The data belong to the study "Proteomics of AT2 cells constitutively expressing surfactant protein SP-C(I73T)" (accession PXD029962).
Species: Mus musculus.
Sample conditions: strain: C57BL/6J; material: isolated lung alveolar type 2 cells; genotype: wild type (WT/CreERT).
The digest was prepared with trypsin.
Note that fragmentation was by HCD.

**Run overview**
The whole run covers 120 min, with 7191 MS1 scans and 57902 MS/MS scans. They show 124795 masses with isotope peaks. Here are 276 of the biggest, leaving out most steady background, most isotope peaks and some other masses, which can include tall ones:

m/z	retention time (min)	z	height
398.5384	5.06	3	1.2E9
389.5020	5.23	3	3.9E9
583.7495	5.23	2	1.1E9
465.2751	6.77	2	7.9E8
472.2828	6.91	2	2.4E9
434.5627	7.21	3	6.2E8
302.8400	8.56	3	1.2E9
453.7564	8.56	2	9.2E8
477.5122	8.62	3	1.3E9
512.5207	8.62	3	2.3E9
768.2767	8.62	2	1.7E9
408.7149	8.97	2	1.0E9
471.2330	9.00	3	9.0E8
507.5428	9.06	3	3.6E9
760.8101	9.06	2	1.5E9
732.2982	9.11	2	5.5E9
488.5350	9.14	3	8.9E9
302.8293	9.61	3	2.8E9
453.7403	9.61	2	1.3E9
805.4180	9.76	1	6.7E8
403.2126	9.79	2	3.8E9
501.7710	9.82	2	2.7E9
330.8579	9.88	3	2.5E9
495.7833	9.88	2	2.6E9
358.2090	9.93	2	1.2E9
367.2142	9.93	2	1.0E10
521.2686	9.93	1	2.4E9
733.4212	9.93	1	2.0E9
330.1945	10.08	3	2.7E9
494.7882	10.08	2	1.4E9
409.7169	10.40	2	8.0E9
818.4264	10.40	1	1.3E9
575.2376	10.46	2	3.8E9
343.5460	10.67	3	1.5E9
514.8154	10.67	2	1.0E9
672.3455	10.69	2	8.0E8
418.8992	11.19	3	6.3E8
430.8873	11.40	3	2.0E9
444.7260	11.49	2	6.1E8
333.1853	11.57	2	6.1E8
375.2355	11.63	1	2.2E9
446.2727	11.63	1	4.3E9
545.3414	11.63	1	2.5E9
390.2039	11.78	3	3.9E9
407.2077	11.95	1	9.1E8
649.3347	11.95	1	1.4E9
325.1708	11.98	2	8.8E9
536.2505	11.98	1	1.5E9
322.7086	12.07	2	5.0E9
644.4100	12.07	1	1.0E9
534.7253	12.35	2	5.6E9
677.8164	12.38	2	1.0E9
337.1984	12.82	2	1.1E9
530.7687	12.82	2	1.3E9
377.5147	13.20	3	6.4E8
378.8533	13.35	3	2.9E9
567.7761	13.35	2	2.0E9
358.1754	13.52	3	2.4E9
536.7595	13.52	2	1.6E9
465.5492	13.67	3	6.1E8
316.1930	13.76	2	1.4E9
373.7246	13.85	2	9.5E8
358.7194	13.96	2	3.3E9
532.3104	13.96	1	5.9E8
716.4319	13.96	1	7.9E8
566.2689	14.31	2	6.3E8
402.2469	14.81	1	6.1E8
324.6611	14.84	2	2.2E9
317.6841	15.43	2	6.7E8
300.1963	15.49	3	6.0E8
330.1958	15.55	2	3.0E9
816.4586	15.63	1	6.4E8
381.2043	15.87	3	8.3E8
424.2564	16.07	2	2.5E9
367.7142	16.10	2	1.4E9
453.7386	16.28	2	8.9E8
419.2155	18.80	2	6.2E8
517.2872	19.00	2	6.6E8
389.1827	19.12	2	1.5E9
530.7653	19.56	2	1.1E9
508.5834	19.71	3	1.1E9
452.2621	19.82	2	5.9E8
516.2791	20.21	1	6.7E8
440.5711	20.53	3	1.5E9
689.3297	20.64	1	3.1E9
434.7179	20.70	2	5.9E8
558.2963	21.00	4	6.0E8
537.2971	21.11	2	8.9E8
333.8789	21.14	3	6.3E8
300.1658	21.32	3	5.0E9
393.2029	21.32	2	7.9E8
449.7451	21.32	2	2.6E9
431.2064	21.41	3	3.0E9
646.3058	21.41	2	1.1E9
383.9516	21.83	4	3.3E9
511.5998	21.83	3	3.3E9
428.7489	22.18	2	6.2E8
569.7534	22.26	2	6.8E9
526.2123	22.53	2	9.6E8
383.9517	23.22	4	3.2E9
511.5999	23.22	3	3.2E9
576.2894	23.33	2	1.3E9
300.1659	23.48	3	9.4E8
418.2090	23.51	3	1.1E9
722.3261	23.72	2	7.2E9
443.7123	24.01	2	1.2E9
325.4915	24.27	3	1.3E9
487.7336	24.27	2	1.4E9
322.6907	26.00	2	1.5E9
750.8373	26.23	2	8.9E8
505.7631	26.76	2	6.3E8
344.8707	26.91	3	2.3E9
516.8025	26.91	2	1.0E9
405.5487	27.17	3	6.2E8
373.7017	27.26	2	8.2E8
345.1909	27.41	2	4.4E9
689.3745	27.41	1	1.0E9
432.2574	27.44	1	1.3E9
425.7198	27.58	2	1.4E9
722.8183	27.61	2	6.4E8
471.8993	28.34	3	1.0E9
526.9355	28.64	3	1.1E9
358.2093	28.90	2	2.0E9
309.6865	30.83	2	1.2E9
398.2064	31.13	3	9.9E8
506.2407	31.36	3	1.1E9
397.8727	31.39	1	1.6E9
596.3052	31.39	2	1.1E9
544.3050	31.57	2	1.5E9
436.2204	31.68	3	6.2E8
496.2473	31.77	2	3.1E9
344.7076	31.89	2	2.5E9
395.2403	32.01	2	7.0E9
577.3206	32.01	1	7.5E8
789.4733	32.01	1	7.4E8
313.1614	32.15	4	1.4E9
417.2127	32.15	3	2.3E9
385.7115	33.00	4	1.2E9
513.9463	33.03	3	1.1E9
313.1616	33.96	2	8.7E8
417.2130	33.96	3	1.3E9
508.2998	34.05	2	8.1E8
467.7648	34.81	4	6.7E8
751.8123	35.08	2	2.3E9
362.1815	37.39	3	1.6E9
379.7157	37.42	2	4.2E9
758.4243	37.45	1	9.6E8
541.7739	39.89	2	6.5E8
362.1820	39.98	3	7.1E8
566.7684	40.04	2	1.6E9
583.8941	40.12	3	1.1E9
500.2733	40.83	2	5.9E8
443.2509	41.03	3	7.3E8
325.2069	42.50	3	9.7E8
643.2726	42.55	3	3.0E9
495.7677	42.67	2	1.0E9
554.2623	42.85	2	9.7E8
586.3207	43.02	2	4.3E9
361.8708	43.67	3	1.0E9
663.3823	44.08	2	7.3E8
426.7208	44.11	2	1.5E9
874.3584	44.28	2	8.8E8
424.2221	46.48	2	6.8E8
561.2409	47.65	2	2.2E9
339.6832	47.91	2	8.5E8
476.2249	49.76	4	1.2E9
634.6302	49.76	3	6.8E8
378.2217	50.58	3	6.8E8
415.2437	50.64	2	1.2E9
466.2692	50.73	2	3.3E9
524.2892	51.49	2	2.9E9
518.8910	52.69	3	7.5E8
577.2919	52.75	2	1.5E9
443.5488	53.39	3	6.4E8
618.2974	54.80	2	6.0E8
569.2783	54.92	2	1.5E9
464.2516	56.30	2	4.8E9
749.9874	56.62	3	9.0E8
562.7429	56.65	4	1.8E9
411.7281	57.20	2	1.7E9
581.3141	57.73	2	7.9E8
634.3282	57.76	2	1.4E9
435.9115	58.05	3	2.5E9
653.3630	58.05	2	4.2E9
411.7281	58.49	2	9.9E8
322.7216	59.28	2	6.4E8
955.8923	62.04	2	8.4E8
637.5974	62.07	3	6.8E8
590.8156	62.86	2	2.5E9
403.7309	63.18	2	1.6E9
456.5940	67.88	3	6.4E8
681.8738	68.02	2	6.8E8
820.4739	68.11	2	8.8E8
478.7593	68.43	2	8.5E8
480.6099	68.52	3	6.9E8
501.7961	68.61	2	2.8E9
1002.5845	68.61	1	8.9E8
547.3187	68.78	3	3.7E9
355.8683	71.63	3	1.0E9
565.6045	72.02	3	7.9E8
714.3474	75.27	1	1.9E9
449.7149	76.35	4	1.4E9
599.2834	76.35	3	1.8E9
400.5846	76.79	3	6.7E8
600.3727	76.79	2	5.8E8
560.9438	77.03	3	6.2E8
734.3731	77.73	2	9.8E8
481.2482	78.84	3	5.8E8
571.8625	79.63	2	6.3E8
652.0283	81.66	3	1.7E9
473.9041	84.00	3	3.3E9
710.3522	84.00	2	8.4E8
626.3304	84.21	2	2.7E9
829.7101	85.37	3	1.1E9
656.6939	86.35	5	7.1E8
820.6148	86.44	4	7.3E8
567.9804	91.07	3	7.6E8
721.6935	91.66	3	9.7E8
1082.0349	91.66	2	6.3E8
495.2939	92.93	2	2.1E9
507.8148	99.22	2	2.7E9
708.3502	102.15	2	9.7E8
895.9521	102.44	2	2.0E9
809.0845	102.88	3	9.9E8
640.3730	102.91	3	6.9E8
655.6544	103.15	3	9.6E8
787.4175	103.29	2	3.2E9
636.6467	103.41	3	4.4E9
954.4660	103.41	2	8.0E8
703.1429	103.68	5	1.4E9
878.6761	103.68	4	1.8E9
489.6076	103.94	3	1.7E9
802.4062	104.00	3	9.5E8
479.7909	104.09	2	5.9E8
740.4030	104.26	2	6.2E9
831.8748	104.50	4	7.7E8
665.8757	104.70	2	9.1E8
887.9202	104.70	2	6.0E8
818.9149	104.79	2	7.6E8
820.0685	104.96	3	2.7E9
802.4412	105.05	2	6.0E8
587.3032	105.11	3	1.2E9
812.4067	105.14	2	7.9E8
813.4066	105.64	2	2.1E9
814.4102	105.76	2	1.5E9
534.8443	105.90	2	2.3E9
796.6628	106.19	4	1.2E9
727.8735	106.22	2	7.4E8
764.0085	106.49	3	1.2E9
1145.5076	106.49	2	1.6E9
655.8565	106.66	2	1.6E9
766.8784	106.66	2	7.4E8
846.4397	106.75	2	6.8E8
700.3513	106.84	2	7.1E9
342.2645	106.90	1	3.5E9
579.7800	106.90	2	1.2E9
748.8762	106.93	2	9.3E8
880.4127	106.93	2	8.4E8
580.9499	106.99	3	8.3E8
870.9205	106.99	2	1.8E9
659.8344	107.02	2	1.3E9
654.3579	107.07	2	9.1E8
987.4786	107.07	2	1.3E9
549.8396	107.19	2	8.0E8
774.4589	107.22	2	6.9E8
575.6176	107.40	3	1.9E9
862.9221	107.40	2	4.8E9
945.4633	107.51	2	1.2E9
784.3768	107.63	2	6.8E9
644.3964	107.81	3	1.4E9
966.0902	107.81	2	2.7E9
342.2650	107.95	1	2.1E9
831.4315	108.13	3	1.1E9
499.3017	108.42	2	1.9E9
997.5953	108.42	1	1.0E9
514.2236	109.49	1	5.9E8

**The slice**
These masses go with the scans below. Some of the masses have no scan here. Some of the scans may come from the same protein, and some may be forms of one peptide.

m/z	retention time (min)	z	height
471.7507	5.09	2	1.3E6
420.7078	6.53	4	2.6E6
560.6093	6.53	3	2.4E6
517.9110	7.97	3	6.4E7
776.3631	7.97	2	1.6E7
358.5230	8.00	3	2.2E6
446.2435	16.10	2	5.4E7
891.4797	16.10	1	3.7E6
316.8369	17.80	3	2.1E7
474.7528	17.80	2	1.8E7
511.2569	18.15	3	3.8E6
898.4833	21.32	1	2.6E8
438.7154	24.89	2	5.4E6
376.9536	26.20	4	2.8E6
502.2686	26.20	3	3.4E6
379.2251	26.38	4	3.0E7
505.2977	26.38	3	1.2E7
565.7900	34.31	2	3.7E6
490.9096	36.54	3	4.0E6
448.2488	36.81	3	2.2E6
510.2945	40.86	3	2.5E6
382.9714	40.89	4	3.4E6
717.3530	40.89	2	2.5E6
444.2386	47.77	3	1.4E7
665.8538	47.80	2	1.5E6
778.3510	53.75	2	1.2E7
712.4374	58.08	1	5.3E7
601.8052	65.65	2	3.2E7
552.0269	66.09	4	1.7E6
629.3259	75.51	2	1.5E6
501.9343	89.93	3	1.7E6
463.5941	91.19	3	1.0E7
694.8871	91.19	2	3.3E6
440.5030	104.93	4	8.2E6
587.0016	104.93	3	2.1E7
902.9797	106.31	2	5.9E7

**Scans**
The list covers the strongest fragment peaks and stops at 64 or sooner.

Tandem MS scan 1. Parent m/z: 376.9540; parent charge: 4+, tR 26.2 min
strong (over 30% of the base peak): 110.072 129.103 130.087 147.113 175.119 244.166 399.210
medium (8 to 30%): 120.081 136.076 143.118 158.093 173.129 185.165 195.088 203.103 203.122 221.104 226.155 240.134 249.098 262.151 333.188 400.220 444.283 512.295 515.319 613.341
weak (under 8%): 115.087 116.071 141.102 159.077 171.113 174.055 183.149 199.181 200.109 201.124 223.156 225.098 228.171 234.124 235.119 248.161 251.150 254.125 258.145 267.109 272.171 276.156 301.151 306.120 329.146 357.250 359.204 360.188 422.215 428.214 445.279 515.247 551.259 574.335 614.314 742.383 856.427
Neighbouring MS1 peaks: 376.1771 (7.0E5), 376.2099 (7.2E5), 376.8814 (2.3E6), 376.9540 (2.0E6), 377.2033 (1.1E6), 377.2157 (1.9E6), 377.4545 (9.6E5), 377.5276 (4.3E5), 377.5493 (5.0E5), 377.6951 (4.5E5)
Matches:
* LVEHGLNETIHSR (confident)
Assignments: 175.119 = y_1, 110.072 = imm H, 399.210 = y_3, 262.151 = y_2, 512.295 = y_4, 613.341 = y_5, 158.093 = y_1-NH3, 185.165 = a_2, 240.134 = b_4 2+, 742.383 = y_6, 200.109 = y_3 2+, 856.427 = y_7, 422.215 = HGLN internal
Likely also present: VKGDVDASLPK [z=3] - 147.113 = y_1, 228.171 = b_2, 244.166 = y_2, 357.250 = y_3, 400.220 = b_4, 444.283 = y_4, 515.319 = y_5, 614.314 = b_6

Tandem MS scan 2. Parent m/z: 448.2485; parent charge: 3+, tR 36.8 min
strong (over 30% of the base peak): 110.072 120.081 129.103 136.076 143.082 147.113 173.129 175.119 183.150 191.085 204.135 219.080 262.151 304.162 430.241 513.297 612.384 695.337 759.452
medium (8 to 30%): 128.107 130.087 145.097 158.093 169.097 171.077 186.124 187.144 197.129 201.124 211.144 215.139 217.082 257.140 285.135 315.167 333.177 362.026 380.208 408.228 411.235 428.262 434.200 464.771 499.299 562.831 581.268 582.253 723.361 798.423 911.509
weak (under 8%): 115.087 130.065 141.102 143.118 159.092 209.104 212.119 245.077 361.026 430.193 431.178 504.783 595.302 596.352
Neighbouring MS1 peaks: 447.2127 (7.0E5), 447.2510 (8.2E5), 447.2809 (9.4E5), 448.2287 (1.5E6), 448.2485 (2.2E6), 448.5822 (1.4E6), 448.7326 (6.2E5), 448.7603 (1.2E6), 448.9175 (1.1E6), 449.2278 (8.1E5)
Matches:
* SMVPLTQRPGTR (confident)
Assignments: 191.085 = a_2, 513.297 = y_9 2+, 175.119 = y_1, 219.080 = b_2, 430.241 = y_4, 798.423 = y_7-NH3, 562.831 = y_10 2+, 158.093 = y_1-NH3, 408.228 = y_7 2+, 911.509 = y_8-NH3, 499.299 = LTQR internal, 464.771 = y_8 2+, 596.352 = PLTQR internal, 504.783 = y_9-NH3 2+

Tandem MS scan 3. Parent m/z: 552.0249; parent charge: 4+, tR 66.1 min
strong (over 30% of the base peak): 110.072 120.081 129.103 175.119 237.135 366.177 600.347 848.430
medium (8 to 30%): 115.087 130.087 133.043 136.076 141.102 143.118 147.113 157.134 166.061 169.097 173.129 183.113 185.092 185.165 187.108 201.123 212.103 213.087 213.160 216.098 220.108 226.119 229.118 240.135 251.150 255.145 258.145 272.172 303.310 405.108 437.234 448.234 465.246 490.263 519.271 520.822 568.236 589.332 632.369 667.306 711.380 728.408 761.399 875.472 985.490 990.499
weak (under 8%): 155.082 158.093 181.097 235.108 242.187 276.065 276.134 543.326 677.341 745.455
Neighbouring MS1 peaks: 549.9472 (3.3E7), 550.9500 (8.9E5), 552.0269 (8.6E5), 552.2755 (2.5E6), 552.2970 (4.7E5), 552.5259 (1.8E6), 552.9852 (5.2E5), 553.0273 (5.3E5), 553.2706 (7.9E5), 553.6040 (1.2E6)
Matches:
* VHEVSDPQAGSLHSELAC(cam)LR (confident)
Assignments: 110.072 = imm H, 848.430 = y_7, 366.177 = b_3, 237.135 = b_2, 175.119 = y_1, 667.306 = b_6, 985.490 = y_8, 465.246 = b_4, 240.135 = GSL-H2O internal, 258.145 = GSL internal, 761.399 = y_6, 519.271 = y_4, 448.234 = y_3, 133.043 = imm C(cam), 216.098 = AGS internal, 158.093 = y_1-NH3

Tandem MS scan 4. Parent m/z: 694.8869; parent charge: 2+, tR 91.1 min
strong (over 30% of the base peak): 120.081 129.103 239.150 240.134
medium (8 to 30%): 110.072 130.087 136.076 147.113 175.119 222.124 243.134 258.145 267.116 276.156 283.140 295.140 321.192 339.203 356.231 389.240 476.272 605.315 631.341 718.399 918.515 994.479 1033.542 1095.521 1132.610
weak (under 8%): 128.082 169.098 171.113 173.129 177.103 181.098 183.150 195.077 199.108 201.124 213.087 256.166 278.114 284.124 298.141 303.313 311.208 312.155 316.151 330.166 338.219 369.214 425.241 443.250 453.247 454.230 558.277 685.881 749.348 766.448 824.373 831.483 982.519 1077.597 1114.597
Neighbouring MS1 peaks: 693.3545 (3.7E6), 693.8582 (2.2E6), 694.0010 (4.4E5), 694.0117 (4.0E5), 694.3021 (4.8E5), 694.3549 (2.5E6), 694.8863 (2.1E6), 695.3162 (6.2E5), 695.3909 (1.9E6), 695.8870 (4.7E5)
Matches:
* QKVDSLLESLEK (confident)
Assignments: 129.103 = y_1-H2O, 240.134 = b_2-NH3, 239.150 = b_2-H2O, 476.272 = y_4, 1132.610 = y_10, 1033.542 = y_9, 147.113 = y_1, 258.145 = y_2-H2O, 130.087 = y_1-NH3, 339.203 = b_3-NH3, 718.399 = y_6, 276.156 = y_2, 605.315 = y_5, 918.515 = y_8, 356.231 = b_3, 243.134 = LE internal, 389.240 = y_3, 831.483 = y_7, 454.230 = b_4-NH3, 298.141 = DSL-H2O internal, 201.124 = SL internal, 316.151 = DSL internal, 766.448 = b_7-H2O, 173.129 = SL-CO internal, 330.166 = LES internal, 338.219 = b_3-H2O, 453.247 = b_4-H2O, 982.519 = b_9-H2O, 312.155 = LES-H2O internal, 685.881 = precursor-H2O 2+, 443.250 = SLLE internal, 1114.597 = y_10-H2O

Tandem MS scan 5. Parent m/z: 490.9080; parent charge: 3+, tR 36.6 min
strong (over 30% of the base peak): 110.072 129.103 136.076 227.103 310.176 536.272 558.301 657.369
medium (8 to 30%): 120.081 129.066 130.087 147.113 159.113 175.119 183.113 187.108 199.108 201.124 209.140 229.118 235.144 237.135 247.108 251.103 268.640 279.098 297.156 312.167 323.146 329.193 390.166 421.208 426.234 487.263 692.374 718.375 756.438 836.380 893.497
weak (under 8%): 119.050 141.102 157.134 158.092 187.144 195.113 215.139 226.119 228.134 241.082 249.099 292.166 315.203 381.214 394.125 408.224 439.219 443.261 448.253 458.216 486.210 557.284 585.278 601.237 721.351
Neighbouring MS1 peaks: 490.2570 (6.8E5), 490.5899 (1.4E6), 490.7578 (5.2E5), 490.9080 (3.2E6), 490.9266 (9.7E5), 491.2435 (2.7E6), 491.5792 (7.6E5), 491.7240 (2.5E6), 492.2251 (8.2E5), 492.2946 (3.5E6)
Matches:
* KSVQYDDVPEYK (confident)
Assignments: 136.076 = imm Y, 536.272 = y_4, 310.176 = y_2, 129.103 = y_1-H2O, 836.380 = b_7, 147.113 = y_1, 199.108 = b_2-NH3, 421.208 = y_3-H2O, 130.087 = y_1-NH3, 268.640 = y_4 2+, 390.166 = PEY internal, 426.234 = b_4-NH3, 292.166 = y_2-H2O, 394.125 = YDD internal, 439.219 = y_3, 443.261 = b_4, 315.203 = b_3, 721.351 = b_6
Likely also present: LDYGQHVVAGTPGR [z=3] - 175.119 = y_1, 229.118 = b_2, 329.193 = y_3, 487.263 = y_5, 558.301 = y_6, 657.369 = y_7, 756.438 = y_8, 893.497 = y_9

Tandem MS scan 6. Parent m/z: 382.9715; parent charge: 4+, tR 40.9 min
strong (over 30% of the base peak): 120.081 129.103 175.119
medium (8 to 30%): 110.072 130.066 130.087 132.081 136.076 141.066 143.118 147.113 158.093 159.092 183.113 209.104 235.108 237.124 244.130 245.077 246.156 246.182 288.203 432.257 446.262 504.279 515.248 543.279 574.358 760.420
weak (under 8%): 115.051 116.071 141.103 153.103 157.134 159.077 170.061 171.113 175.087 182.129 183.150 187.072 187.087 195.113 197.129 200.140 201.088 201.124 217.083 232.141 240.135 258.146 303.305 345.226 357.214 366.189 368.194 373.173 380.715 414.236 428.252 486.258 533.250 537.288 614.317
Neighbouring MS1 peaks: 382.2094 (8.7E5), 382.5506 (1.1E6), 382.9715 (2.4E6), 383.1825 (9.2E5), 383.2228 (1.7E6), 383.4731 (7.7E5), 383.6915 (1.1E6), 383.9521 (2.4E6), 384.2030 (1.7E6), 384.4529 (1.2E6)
Matches:
* AVKDELLGEKAEVK (confident)
Assignments: 129.103 = y_1-H2O, 147.113 = y_1, 130.087 = y_1-NH3, 246.182 = y_2, 143.118 = a_2, 760.420 = y_7, 446.262 = y_4, 543.279 = b_5, 574.358 = y_5, 171.113 = b_2, 357.214 = y_3-H2O, 380.715 = y_7 2+, 373.173 = KDE internal, 414.236 = b_4, 486.258 = KDEL internal, 428.252 = y_4-H2O, 153.103 = b_2-H2O, 141.103 = b_3-H2O 2+

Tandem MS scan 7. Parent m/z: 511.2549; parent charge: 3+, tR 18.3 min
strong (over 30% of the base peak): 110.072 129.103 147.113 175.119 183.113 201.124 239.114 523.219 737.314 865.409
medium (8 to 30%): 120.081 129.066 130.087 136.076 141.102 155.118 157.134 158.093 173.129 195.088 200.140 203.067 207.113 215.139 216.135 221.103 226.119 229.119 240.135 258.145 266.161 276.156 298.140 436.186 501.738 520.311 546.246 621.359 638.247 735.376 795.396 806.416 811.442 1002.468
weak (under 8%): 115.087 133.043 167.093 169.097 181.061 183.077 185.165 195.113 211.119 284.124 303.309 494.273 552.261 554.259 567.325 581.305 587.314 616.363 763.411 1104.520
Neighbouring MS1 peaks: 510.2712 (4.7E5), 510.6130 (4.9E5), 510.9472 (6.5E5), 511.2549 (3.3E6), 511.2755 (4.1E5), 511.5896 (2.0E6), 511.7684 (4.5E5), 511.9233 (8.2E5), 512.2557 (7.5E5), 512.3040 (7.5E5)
Matches:
* LDSLTHKVDSC(cam)EK (confident)
Assignments: 129.103 = y_1-H2O, 110.072 = imm H, 523.219 = y_4, 865.409 = y_7, 737.314 = y_6, 147.113 = y_1, 201.124 = a_2, 130.087 = y_1-NH3, 229.119 = b_2, 638.247 = y_5, 258.145 = y_2-H2O, 1002.468 = y_8, 298.140 = b_3-H2O, 276.156 = y_2, 501.738 = y_8 2+, 436.186 = y_3, 133.043 = imm C(cam), 552.261 = y_9 2+

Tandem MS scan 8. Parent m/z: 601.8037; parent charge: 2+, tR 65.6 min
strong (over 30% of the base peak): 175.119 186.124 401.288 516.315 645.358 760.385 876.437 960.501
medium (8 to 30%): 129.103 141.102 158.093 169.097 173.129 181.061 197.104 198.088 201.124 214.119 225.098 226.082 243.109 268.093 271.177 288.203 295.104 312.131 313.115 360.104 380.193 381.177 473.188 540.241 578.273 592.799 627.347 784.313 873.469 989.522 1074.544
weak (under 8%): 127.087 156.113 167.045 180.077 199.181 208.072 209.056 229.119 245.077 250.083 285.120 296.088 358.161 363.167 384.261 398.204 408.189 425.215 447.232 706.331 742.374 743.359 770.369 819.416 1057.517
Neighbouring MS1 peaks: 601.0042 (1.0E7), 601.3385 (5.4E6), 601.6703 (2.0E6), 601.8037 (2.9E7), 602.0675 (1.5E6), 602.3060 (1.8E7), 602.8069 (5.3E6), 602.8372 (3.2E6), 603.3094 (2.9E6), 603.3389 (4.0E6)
Matches:
* QNSLDEDLIR (confident)
Assignments: 760.385 = y_6, 401.288 = y_3, 645.358 = y_5, 175.119 = y_1, 960.501 = y_8, 516.315 = y_4, 225.098 = b_2-H2O, 226.082 = b_2-NH3, 873.469 = y_7, 313.115 = b_3-NH3, 173.129 = SL-CO internal, 360.104 = DED internal, 627.347 = y_5-H2O, 288.203 = y_2, 271.177 = y_2-NH3, 1074.544 = y_9, 312.131 = b_3-H2O, 784.313 = b_7-H2O, 473.188 = LDED internal, 243.109 = b_2, 158.093 = y_1-NH3, 201.124 = SL internal, 592.799 = precursor-H2O 2+, 540.241 = b_5-H2O, 245.077 = DE internal, 742.374 = y_6-H2O, 229.119 = LD internal, 384.261 = y_3-NH3, 1057.517 = y_9-NH3, 358.161 = LDE internal, 743.359 = y_6-NH3, 425.215 = b_4-H2O
Likely also present: NVIGLQMGTNR [z=2] - 214.119 = b_2, 447.232 = y_4, 578.273 = y_5, 706.331 = y_6, 819.416 = y_7, 876.437 = y_8, 989.522 = y_9

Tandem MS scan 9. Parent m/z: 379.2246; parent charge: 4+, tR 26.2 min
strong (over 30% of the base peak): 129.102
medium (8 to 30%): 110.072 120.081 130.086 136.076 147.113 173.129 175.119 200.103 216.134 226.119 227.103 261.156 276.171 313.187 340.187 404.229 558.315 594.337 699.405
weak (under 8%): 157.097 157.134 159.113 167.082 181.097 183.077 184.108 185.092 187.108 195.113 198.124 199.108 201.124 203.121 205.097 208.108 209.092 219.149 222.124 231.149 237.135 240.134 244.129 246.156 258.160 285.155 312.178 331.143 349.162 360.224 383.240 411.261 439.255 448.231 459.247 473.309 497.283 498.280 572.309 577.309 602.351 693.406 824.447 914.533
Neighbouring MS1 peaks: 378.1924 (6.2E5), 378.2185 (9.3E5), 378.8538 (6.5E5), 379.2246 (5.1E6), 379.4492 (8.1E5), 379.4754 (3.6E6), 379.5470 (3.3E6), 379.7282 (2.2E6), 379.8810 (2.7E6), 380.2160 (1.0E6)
Matches:
* VFKQPSKPEIVNK (confident)
Assignments: 129.102 = y_1-H2O, 120.081 = imm F, 147.113 = y_1, 699.405 = y_6, 130.086 = y_1-NH3, 313.187 = PSK internal, 261.156 = y_2, 340.187 = PEI internal, 404.229 = FKQ internal, 219.149 = a_2, 360.224 = y_3, 244.129 = y_2-NH3, 439.255 = PEIV internal, 473.309 = y_4, 914.533 = y_8, 602.351 = y_5

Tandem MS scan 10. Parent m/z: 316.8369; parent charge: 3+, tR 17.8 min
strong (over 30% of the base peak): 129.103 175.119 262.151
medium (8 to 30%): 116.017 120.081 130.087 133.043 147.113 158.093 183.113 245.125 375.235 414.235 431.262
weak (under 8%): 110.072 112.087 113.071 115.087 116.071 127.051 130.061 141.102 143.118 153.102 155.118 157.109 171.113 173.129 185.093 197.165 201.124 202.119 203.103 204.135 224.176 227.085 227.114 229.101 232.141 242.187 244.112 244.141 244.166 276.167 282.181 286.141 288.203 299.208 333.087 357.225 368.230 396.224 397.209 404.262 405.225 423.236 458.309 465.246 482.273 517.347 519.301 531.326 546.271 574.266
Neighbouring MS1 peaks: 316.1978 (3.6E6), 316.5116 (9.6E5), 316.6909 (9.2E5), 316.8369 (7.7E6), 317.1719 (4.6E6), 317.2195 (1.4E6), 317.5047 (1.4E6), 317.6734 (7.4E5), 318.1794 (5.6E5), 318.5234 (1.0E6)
Matches:
* KLGDC(cam)ISR (confident)
Assignments: 262.151 = y_2, 175.119 = y_1, 375.235 = y_3, 158.093 = y_1-NH3, 245.125 = y_2-NH3, 414.235 = b_4, 133.043 = imm C(cam), 183.113 = IS-H2O internal, 173.129 = IS-CO internal, 143.118 = LG-CO internal, 333.087 = GDC(cam) internal, 574.266 = b_5, 299.208 = b_3, 112.087 = imm R-NH3, 357.225 = y_3-H2O, 242.187 = b_2, 244.141 = y_2-H2O, 201.124 = IS internal, 546.271 = a_5, 171.113 = LG internal, 157.109 = y_1-H2O, 141.102 = b_3-H2O 2+, 282.181 = b_3-NH3, 224.176 = b_2-H2O, 396.224 = b_4-H2O, 286.141 = LGD internal, 397.209 = b_4-NH3

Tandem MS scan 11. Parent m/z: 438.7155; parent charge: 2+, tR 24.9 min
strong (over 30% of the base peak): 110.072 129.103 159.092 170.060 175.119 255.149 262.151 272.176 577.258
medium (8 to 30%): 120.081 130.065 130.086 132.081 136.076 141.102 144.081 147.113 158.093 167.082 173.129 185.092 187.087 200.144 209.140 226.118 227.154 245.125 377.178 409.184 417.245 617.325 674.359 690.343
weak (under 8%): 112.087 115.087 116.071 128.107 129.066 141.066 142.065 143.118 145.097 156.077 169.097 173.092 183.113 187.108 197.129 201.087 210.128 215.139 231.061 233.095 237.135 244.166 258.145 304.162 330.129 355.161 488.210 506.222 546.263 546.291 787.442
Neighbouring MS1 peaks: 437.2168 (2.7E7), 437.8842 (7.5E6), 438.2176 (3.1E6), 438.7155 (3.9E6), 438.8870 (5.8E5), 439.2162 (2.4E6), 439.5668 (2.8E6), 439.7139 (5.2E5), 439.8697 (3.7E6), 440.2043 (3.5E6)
Matches:
* WIAEDSR (confident)
Assignments: 262.151 = y_2, 577.258 = y_5, 159.092 = imm W, 272.176 = a_2, 175.119 = y_1, 690.343 = y_6, 158.093 = y_1-NH3, 377.178 = y_3, 245.125 = y_2-NH3, 112.087 = imm R-NH3, 506.222 = y_4, 488.210 = y_4-H2O

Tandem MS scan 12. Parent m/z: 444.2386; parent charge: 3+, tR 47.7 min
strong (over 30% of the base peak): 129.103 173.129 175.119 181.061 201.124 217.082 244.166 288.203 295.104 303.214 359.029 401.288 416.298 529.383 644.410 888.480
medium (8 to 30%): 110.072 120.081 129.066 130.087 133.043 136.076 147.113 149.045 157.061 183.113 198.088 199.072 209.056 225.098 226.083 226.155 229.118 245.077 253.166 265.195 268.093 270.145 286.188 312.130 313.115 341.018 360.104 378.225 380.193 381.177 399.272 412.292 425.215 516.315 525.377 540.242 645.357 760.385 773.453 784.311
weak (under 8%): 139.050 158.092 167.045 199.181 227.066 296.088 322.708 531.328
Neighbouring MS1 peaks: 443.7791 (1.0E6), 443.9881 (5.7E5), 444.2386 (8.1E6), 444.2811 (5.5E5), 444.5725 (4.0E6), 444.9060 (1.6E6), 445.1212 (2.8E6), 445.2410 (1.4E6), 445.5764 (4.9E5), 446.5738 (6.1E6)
Against scan 8, this peptide measures about 128.10 Da heavier. Shifted by that mass: scan 8's y_1 to 303.214 (y_2 here), y_2 to 416.298 (y_3 here), y_3 to 529.383 (y_4 here), y_4 to 644.410 (y_5 here), y_5 to 773.453 (y_6 here).
Matches:
* QNSLDEDLIRK (confident)
Assignments: 416.298 = y_3, 644.410 = y_5, 529.383 = y_4, 129.103 = y_1-H2O, 888.480 = y_7, 303.214 = y_2, 540.242 = b_5-H2O, 147.113 = y_1, 773.453 = y_6, 226.083 = b_2-NH3, 312.130 = b_3-H2O, 360.104 = DED internal, 225.098 = b_2-H2O, 130.087 = y_1-NH3, 378.225 = y_6-H2O 2+, 286.188 = y_2-NH3, 265.195 = y_4 2+, 784.311 = b_7-H2O, 313.115 = b_3-NH3, 425.215 = b_4-H2O, 399.272 = y_3-NH3, 322.708 = y_5 2+

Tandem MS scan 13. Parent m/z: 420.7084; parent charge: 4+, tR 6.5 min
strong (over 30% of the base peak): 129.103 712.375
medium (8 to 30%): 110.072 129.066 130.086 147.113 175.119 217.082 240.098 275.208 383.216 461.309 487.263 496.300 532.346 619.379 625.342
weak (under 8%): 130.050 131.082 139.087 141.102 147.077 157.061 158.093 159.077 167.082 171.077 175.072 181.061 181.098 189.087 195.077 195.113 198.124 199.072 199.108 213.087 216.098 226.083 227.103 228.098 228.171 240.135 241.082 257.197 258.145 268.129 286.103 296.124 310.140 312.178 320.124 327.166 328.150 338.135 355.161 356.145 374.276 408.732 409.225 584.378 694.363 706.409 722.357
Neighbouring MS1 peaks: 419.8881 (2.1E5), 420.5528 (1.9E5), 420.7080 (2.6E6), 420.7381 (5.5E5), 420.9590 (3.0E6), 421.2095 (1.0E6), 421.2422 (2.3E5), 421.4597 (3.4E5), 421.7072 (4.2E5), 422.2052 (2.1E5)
Matches:
* NEKSEEEQSSASVKK (confident)
Assignments: 129.103 = y_1-H2O, 461.309 = y_4, 147.113 = y_1, 532.346 = y_5, 275.208 = y_2, 130.086 = y_1-NH3, 619.379 = y_6, 706.409 = y_7, 216.098 = a_2, 374.276 = y_3, 355.161 = b_3-NH3, 257.197 = y_2-H2O, 226.083 = b_2-H2O, 408.732 = y_8-H2O 2+, 409.225 = y_8-NH3 2+

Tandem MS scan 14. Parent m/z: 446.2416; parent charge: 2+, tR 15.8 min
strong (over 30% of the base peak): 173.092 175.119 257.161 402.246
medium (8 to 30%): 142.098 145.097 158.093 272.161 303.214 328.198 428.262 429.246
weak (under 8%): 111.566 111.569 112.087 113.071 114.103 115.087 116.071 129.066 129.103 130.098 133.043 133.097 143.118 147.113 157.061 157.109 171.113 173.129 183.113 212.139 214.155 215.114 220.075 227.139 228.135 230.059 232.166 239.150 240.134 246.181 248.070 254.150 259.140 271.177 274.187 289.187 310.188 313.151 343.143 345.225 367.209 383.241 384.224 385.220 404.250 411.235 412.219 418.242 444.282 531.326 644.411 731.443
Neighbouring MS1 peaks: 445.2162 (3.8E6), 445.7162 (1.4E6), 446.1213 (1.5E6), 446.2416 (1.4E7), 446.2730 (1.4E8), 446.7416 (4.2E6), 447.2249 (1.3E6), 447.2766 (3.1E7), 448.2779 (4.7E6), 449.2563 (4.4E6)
Matches:
* C(cam)SLIDKR (confident)
Assignments: 175.119 = y_1, 257.161 = y_4-H2O 2+, 158.093 = y_1-NH3, 303.214 = y_2, 157.109 = y_1-H2O, 112.087 = imm R-NH3, 220.075 = a_2, 644.411 = y_5, 531.326 = y_4, 248.070 = b_2, 133.043 = a_1, 731.443 = y_6, 418.242 = y_3, 343.143 = b_3-H2O, 230.059 = b_2-H2O

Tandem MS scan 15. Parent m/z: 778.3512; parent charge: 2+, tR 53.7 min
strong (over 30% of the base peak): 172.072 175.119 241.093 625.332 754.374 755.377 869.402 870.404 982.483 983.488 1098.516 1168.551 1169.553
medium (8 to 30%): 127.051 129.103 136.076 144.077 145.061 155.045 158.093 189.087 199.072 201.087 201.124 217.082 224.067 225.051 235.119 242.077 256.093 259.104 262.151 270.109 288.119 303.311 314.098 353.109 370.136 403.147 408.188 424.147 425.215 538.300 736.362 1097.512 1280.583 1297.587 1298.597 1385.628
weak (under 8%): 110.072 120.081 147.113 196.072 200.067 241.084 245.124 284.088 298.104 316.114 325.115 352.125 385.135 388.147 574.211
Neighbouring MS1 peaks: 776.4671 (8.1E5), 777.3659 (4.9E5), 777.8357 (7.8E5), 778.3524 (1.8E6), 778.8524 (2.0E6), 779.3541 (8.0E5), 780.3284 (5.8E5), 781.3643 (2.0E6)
Matches:
* NGSEADIDESLYSR (confident)
Assignments: 869.402 = y_7, 172.072 = b_2, 241.093 = b_3-H2O, 754.374 = y_6, 625.332 = y_5, 175.119 = y_1, 982.483 = y_8, 1168.551 = y_10, 1097.512 = y_9, 262.151 = y_2, 425.215 = y_3, 259.104 = b_3, 217.082 = SE internal, 242.077 = b_3-NH3, 370.136 = b_4-H2O, 144.077 = a_2, 136.076 = imm Y, 199.072 = SE-H2O internal, 127.051 = GS-H2O internal, 538.300 = y_4, 201.124 = SL internal, 158.093 = y_1-NH3, 189.087 = SE-CO internal, 155.045 = b_2-NH3, 270.109 = SEA-H2O internal, 408.188 = y_3-NH3, 403.147 = SEAD internal, 145.061 = GS internal, 201.087 = EA internal, 736.362 = y_6-H2O, 1297.587 = y_11, 288.119 = SEA internal, 388.147 = b_4, 245.124 = y_2-NH3, 574.211 = b_6, 316.114 = EAD internal, 298.104 = EAD-H2O internal

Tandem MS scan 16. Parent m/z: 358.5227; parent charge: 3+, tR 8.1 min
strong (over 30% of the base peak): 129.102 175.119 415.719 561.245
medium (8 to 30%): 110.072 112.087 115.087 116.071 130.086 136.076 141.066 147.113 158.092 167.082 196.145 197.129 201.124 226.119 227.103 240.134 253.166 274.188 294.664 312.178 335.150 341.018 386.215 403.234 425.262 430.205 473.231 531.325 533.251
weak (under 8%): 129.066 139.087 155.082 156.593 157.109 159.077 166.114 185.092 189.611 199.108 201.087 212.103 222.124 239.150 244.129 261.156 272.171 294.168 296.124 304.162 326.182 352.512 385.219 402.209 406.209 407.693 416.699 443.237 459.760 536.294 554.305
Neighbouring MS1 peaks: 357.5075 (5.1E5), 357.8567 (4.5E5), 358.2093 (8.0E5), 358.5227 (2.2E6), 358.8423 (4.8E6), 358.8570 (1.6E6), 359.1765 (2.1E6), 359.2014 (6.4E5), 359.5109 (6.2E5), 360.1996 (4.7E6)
Matches:
* KDIRPEC(cam)R (confident)
Assignments: 175.119 = y_1, 415.719 = y_6 2+, 561.245 = y_4, 158.092 = y_1-NH3, 112.087 = imm R-NH3, 473.231 = y_7 2+, 335.150 = y_2, 226.119 = b_2-H2O, 227.103 = b_2-NH3, 157.109 = y_1-H2O, 385.219 = DIR internal, 244.129 = b_2

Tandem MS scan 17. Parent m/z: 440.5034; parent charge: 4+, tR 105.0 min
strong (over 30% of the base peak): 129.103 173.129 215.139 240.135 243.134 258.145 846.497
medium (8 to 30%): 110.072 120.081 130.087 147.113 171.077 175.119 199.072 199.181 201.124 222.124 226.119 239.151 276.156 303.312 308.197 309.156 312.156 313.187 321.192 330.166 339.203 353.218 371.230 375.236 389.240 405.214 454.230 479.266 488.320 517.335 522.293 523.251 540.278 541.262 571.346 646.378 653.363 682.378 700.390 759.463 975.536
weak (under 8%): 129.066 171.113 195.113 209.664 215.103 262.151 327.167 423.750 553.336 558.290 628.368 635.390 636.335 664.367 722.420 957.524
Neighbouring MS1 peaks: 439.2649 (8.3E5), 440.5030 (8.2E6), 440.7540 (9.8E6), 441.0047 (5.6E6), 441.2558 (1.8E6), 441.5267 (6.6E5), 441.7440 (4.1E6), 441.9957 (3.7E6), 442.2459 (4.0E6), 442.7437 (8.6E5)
Relative to scan 4, the neutral mass is about 370.23 Da heavier. The peaks in common include that scan's y_1, y_2 and y_3. Shifted by that mass: scan 4's y_4 to 846.497 (y_7 here), y_5 to 975.536 (y_8 here).
Matches:
* QKVDSLLESLEKIEK (confident)
Assignments: 129.103 = y_1-H2O, 240.135 = b_2-NH3, 173.129 = SL-CO internal, 215.139 = LE-CO internal, 846.497 = y_7, 243.134 = LE internal, 258.145 = y_2-H2O, 130.087 = y_1-NH3, 147.113 = y_1, 646.378 = y_5, 371.230 = y_3-H2O, 389.240 = y_3, 517.335 = y_4, 276.156 = y_2, 201.124 = SL internal, 454.230 = b_4-NH3, 339.203 = b_3-NH3, 312.156 = LES-H2O internal, 330.166 = LES internal, 975.536 = y_8, 540.278 = b_5-H2O, 759.463 = y_6, 239.151 = b_2-H2O, 653.363 = b_6-H2O, 541.262 = b_5-NH3, 479.266 = y_8-H2O 2+, 558.290 = b_5, 423.750 = y_7 2+, 957.524 = y_8-H2O, 215.103 = VD internal, 628.368 = y_5-H2O

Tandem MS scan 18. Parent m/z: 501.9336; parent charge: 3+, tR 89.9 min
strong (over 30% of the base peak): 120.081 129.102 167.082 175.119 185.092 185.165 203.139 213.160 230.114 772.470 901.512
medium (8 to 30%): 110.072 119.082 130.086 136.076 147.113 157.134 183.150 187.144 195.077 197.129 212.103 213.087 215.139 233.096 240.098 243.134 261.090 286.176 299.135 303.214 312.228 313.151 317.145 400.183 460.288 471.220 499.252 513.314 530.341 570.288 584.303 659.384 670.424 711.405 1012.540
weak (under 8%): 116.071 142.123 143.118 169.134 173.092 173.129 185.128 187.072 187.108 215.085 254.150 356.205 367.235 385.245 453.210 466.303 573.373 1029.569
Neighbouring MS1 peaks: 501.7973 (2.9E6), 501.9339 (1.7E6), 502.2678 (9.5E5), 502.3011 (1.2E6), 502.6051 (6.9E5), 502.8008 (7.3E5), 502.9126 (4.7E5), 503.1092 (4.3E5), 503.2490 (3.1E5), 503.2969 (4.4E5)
Matches:
* EMLTQELENLKR (confident)
Assignments: 175.119 = y_1, 901.512 = y_7, 772.470 = y_6, 659.384 = y_5, 530.341 = y_4, 233.096 = a_2, 303.214 = y_2, 261.090 = b_2, 513.314 = y_4-NH3, 1012.540 = y_8-NH3, 1029.569 = y_8

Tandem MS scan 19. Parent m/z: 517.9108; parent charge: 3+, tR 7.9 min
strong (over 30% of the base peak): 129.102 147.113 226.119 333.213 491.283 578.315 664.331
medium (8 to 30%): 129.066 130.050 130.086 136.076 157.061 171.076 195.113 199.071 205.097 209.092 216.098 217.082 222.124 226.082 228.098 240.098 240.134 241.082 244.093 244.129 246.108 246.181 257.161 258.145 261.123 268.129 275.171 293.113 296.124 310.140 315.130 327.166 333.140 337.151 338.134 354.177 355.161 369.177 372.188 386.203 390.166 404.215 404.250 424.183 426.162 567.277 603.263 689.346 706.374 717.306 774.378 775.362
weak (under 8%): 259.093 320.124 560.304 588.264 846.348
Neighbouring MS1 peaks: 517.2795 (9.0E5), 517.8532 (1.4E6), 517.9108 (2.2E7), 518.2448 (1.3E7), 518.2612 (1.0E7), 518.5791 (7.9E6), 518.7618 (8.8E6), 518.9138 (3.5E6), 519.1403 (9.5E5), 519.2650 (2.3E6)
Relative to scan 13, this peptide measures about 128.09 Da lighter. Recurring here: that scan's y_1. Moved by the same mass: that scan's y_3 to 246.181 (y_2 here), y_4 to 333.213 (y_3 here), y_5 to 404.250 (y_4 here), y_6 to 491.283 (y_5 here), y_7 to 578.315 (y_6 here).
Matches:
* NEKSEEEQSSASVK (confident)
Assignments: 129.102 = y_1-H2O, 578.315 = y_6, 147.113 = y_1, 491.283 = y_5, 333.213 = y_3, 689.346 = y_7-NH3, 130.086 = y_1-NH3, 404.250 = y_4, 246.181 = y_2, 372.188 = b_3, 355.161 = b_3-NH3, 240.134 = ASV-H2O internal, 216.098 = a_2, 228.098 = SSA-H2O internal, 258.145 = ASV internal, 717.306 = b_6, 706.374 = y_7, 244.093 = b_2, 354.177 = b_3-H2O, 333.140 = SSAS internal, 226.082 = b_2-H2O, 246.108 = SSA internal, 560.304 = y_6-H2O, 588.264 = b_5, 846.348 = b_7

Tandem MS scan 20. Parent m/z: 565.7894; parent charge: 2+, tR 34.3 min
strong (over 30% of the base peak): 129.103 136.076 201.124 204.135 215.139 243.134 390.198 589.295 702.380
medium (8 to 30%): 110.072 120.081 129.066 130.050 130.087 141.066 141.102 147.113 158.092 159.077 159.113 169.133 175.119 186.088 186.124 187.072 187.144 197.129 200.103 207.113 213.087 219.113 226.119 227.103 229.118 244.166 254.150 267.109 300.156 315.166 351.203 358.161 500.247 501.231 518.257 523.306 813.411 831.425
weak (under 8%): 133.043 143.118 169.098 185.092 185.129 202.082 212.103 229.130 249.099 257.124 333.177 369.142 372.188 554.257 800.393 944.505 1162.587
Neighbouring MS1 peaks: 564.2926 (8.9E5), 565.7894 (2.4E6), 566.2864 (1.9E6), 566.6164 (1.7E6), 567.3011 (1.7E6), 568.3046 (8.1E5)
Matches:
* ADLELAQGEGK (confident)
Assignments: 129.103 = y_1-H2O, 589.295 = y_6, 204.135 = y_2, 390.198 = y_4, 702.380 = y_7, 831.425 = y_8, 147.113 = y_1, 501.231 = y_5-NH3, 187.072 = b_2, 130.087 = y_1-NH3, 186.124 = y_2-H2O, 518.257 = y_5, 159.077 = a_2, 300.156 = b_3, 813.411 = y_8-H2O, 500.247 = y_5-H2O, 315.166 = y_3-H2O, 358.161 = DLE internal, 257.124 = AQG internal, 333.177 = y_3, 944.505 = y_9, 372.188 = y_4-H2O

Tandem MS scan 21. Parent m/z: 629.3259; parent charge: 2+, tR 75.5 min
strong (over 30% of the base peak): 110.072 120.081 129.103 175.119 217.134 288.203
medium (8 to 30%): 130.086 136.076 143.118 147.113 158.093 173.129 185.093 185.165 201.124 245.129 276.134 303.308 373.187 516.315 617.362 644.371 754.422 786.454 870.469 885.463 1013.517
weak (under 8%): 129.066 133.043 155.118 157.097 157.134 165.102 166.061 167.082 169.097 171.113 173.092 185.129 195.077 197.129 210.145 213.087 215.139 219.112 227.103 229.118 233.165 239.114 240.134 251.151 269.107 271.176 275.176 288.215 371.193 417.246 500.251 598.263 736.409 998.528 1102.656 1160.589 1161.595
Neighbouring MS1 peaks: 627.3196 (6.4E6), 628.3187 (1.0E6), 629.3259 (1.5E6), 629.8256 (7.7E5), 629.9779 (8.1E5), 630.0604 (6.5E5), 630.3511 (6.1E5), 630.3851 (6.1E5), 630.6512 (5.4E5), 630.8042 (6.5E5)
Matches:
* PFQMHTVELR (confident)
Assignments: 288.203 = y_2, 120.081 = imm F, 175.119 = y_1, 110.072 = imm H, 217.134 = a_2, 617.362 = y_5, 245.129 = b_2, 373.187 = b_3, 754.422 = y_6, 885.463 = y_7, 173.129 = TV-CO internal, 276.134 = FQ internal, 1013.517 = y_8, 201.124 = TV internal, 516.315 = y_4, 158.093 = y_1-NH3, 417.246 = y_3, 239.114 = HT internal, 229.118 = VE internal, 736.409 = y_6-H2O, 1161.595 = y_9 13C, 1160.589 = y_9, 271.176 = y_2-NH3, 269.107 = MH internal

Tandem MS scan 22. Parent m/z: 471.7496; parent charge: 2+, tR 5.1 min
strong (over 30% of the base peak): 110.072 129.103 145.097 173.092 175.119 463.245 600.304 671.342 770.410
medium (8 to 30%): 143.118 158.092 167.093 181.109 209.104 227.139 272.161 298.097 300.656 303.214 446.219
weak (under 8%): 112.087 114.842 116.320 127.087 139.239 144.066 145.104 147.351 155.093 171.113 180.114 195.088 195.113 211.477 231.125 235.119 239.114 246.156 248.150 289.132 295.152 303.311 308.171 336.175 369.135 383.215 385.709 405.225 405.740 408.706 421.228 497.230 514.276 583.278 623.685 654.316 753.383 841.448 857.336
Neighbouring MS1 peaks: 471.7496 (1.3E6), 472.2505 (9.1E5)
Matches:
* TAVAHC(cam)KR (confident)
Assignments: 671.342 = y_5, 145.097 = a_2, 173.092 = b_2, 110.072 = imm H, 175.119 = y_1, 600.304 = y_4, 463.245 = y_3, 770.410 = y_6, 143.118 = AV-CO internal, 272.161 = b_3, 209.104 = AH internal, 300.656 = y_4 2+, 446.219 = y_3-NH3, 158.092 = y_1-NH3, 298.097 = HC(cam) internal, 181.109 = AH-CO internal, 303.214 = y_2, 289.132 = C(cam)K internal, 171.113 = AV internal, 336.175 = y_5 2+, 112.087 = imm R-NH3, 583.278 = y_4-NH3, 421.228 = y_7 2+, 654.316 = y_5-NH3, 753.383 = y_6-NH3, 385.709 = y_6 2+, 841.448 = y_7, 369.135 = AHC(cam) internal, 497.230 = AHC(cam)K internal, 308.171 = VAH internal

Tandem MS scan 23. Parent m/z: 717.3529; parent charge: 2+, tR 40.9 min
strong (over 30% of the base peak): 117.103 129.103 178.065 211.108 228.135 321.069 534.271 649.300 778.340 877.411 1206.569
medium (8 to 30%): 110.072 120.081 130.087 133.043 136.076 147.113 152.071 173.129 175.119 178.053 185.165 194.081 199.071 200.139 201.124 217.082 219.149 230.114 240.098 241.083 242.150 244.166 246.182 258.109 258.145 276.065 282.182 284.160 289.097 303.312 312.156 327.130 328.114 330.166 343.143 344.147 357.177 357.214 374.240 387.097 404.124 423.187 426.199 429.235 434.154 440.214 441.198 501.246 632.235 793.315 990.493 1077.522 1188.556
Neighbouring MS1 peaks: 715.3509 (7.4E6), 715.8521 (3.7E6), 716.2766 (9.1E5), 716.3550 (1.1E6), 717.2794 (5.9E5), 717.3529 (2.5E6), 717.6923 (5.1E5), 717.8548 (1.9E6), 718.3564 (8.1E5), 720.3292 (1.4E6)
Matches:
* VQESLVEDC(cam)QVK (confident)
Assignments: 228.135 = b_2, 877.411 = y_7, 778.340 = y_6, 129.103 = y_1-H2O, 534.271 = y_4, 211.108 = b_2-NH3, 649.300 = y_5, 1206.569 = y_10, 312.156 = ESL-H2O internal, 147.113 = y_1, 258.109 = QE internal, 357.177 = b_3, 289.097 = C(cam)Q internal, 1077.522 = y_9, 133.043 = imm C(cam), 404.124 = DC(cam)Q internal, 344.147 = VED internal, 130.087 = y_1-NH3, 990.493 = y_8, 429.235 = ESLV internal, 330.166 = ESL internal, 200.139 = a_2, 374.240 = y_3, 173.129 = SL-CO internal, 199.071 = ES-H2O internal, 201.124 = SL internal, 1188.556 = y_10-H2O, 426.199 = b_4-H2O, 357.214 = y_3-NH3, 246.182 = y_2, 276.065 = DC(cam) internal, 217.082 = ES internal, 230.114 = QE-CO internal, 240.098 = QE-H2O internal

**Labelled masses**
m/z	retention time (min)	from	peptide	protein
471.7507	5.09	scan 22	TAVAHC(cam)KR	Rps16
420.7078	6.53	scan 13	NEKSEEEQSSASVKK	Hnrnpc
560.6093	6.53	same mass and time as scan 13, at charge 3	NEKSEEEQSSASVKK	Hnrnpc
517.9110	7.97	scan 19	NEKSEEEQSSASVK	Hnrnpc
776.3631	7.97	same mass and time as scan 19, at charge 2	NEKSEEEQSSASVK	Hnrnpc
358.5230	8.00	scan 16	KDIRPEC(cam)R	Nfic
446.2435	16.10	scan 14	C(cam)SLIDKR	Alcam
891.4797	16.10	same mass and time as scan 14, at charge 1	C(cam)SLIDKR	Alcam
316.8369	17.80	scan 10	KLGDC(cam)ISR	Alcam
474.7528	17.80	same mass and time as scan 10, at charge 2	KLGDC(cam)ISR	Alcam
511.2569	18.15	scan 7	LDSLTHKVDSC(cam)EK	Clcc1
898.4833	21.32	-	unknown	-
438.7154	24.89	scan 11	WIAEDSR	Lage3
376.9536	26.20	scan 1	LVEHGLNETIHSR	Nup54
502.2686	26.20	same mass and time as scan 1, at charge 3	LVEHGLNETIHSR	Nup54
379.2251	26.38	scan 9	VFKQPSKPEIVNK	Alcam
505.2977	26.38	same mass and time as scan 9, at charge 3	VFKQPSKPEIVNK	Alcam
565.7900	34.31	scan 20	ADLELAQGEGK	Pcnt
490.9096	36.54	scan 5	KSVQYDDVPEYK	Alcam
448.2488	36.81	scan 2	SMVPLTQRPGTR	Lage3
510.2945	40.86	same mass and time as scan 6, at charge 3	AVKDELLGEKAEVK	Nfic
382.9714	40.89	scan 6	AVKDELLGEKAEVK	Nfic
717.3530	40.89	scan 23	VQESLVEDC(cam)QVK	Pcnt
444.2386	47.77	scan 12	QNSLDEDLIRK	Uba1
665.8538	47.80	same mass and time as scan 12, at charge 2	QNSLDEDLIRK	Uba1
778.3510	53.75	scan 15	NGSEADIDESLYSR	Uba1
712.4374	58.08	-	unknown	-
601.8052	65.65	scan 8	QNSLDEDLIR	Uba1
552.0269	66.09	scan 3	VHEVSDPQAGSLHSELAC(cam)LR	Pcnt
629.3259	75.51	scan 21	PFQMHTVELR	Gstt1
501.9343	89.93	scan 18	EMLTQELENLKR	Pcnt
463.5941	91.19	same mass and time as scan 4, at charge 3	QKVDSLLESLEK	Hnrnpc
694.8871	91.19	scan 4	QKVDSLLESLEK	Hnrnpc
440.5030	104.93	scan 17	QKVDSLLESLEKIEK	Hnrnpc
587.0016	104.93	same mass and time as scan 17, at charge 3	QKVDSLLESLEKIEK	Hnrnpc
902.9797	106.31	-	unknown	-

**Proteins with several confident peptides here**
- Scans 2 and 11: 2 peptides of EKC/KEOPS complex subunit Lage3 (Lage3, Q9CR70). These scans cover residues 53-64 and 113-119 of its 148 residues.
- Scans 3, 18, 20 and 23: 4 peptides of Pericentrin (Pcnt, P48725). These scans cover residues 469-480, 761-772, 920-930 and 1485-1504 of its 2898 residues.
- Scans 4, 13, 17 and 19: 4 peptides of Heterogeneous nuclear ribonucleoproteins C1/C2 (Hnrnpc, Q9Z204). These scans cover residues 206-220 and 238-252 of its 313 residues.
- Scans 5, 9, 10 and 14: 4 peptides of CD166 antigen (Alcam, Q61490). These scans cover residues 76-87, 130-142, 153-160 and 313-319 of its 583 residues.
- Scans 6 and 16: 2 peptides of Nuclear factor 1 C-type (Nfic, P70255). These scans cover residues 56-69 and 82-89 of its 439 residues.
- Scans 8, 12 and 15: 3 peptides of Ubiquitin-like modifier-activating enzyme 1 (Uba1, Q02053). These scans cover residues 44-57 and 375-385 of its 1058 residues.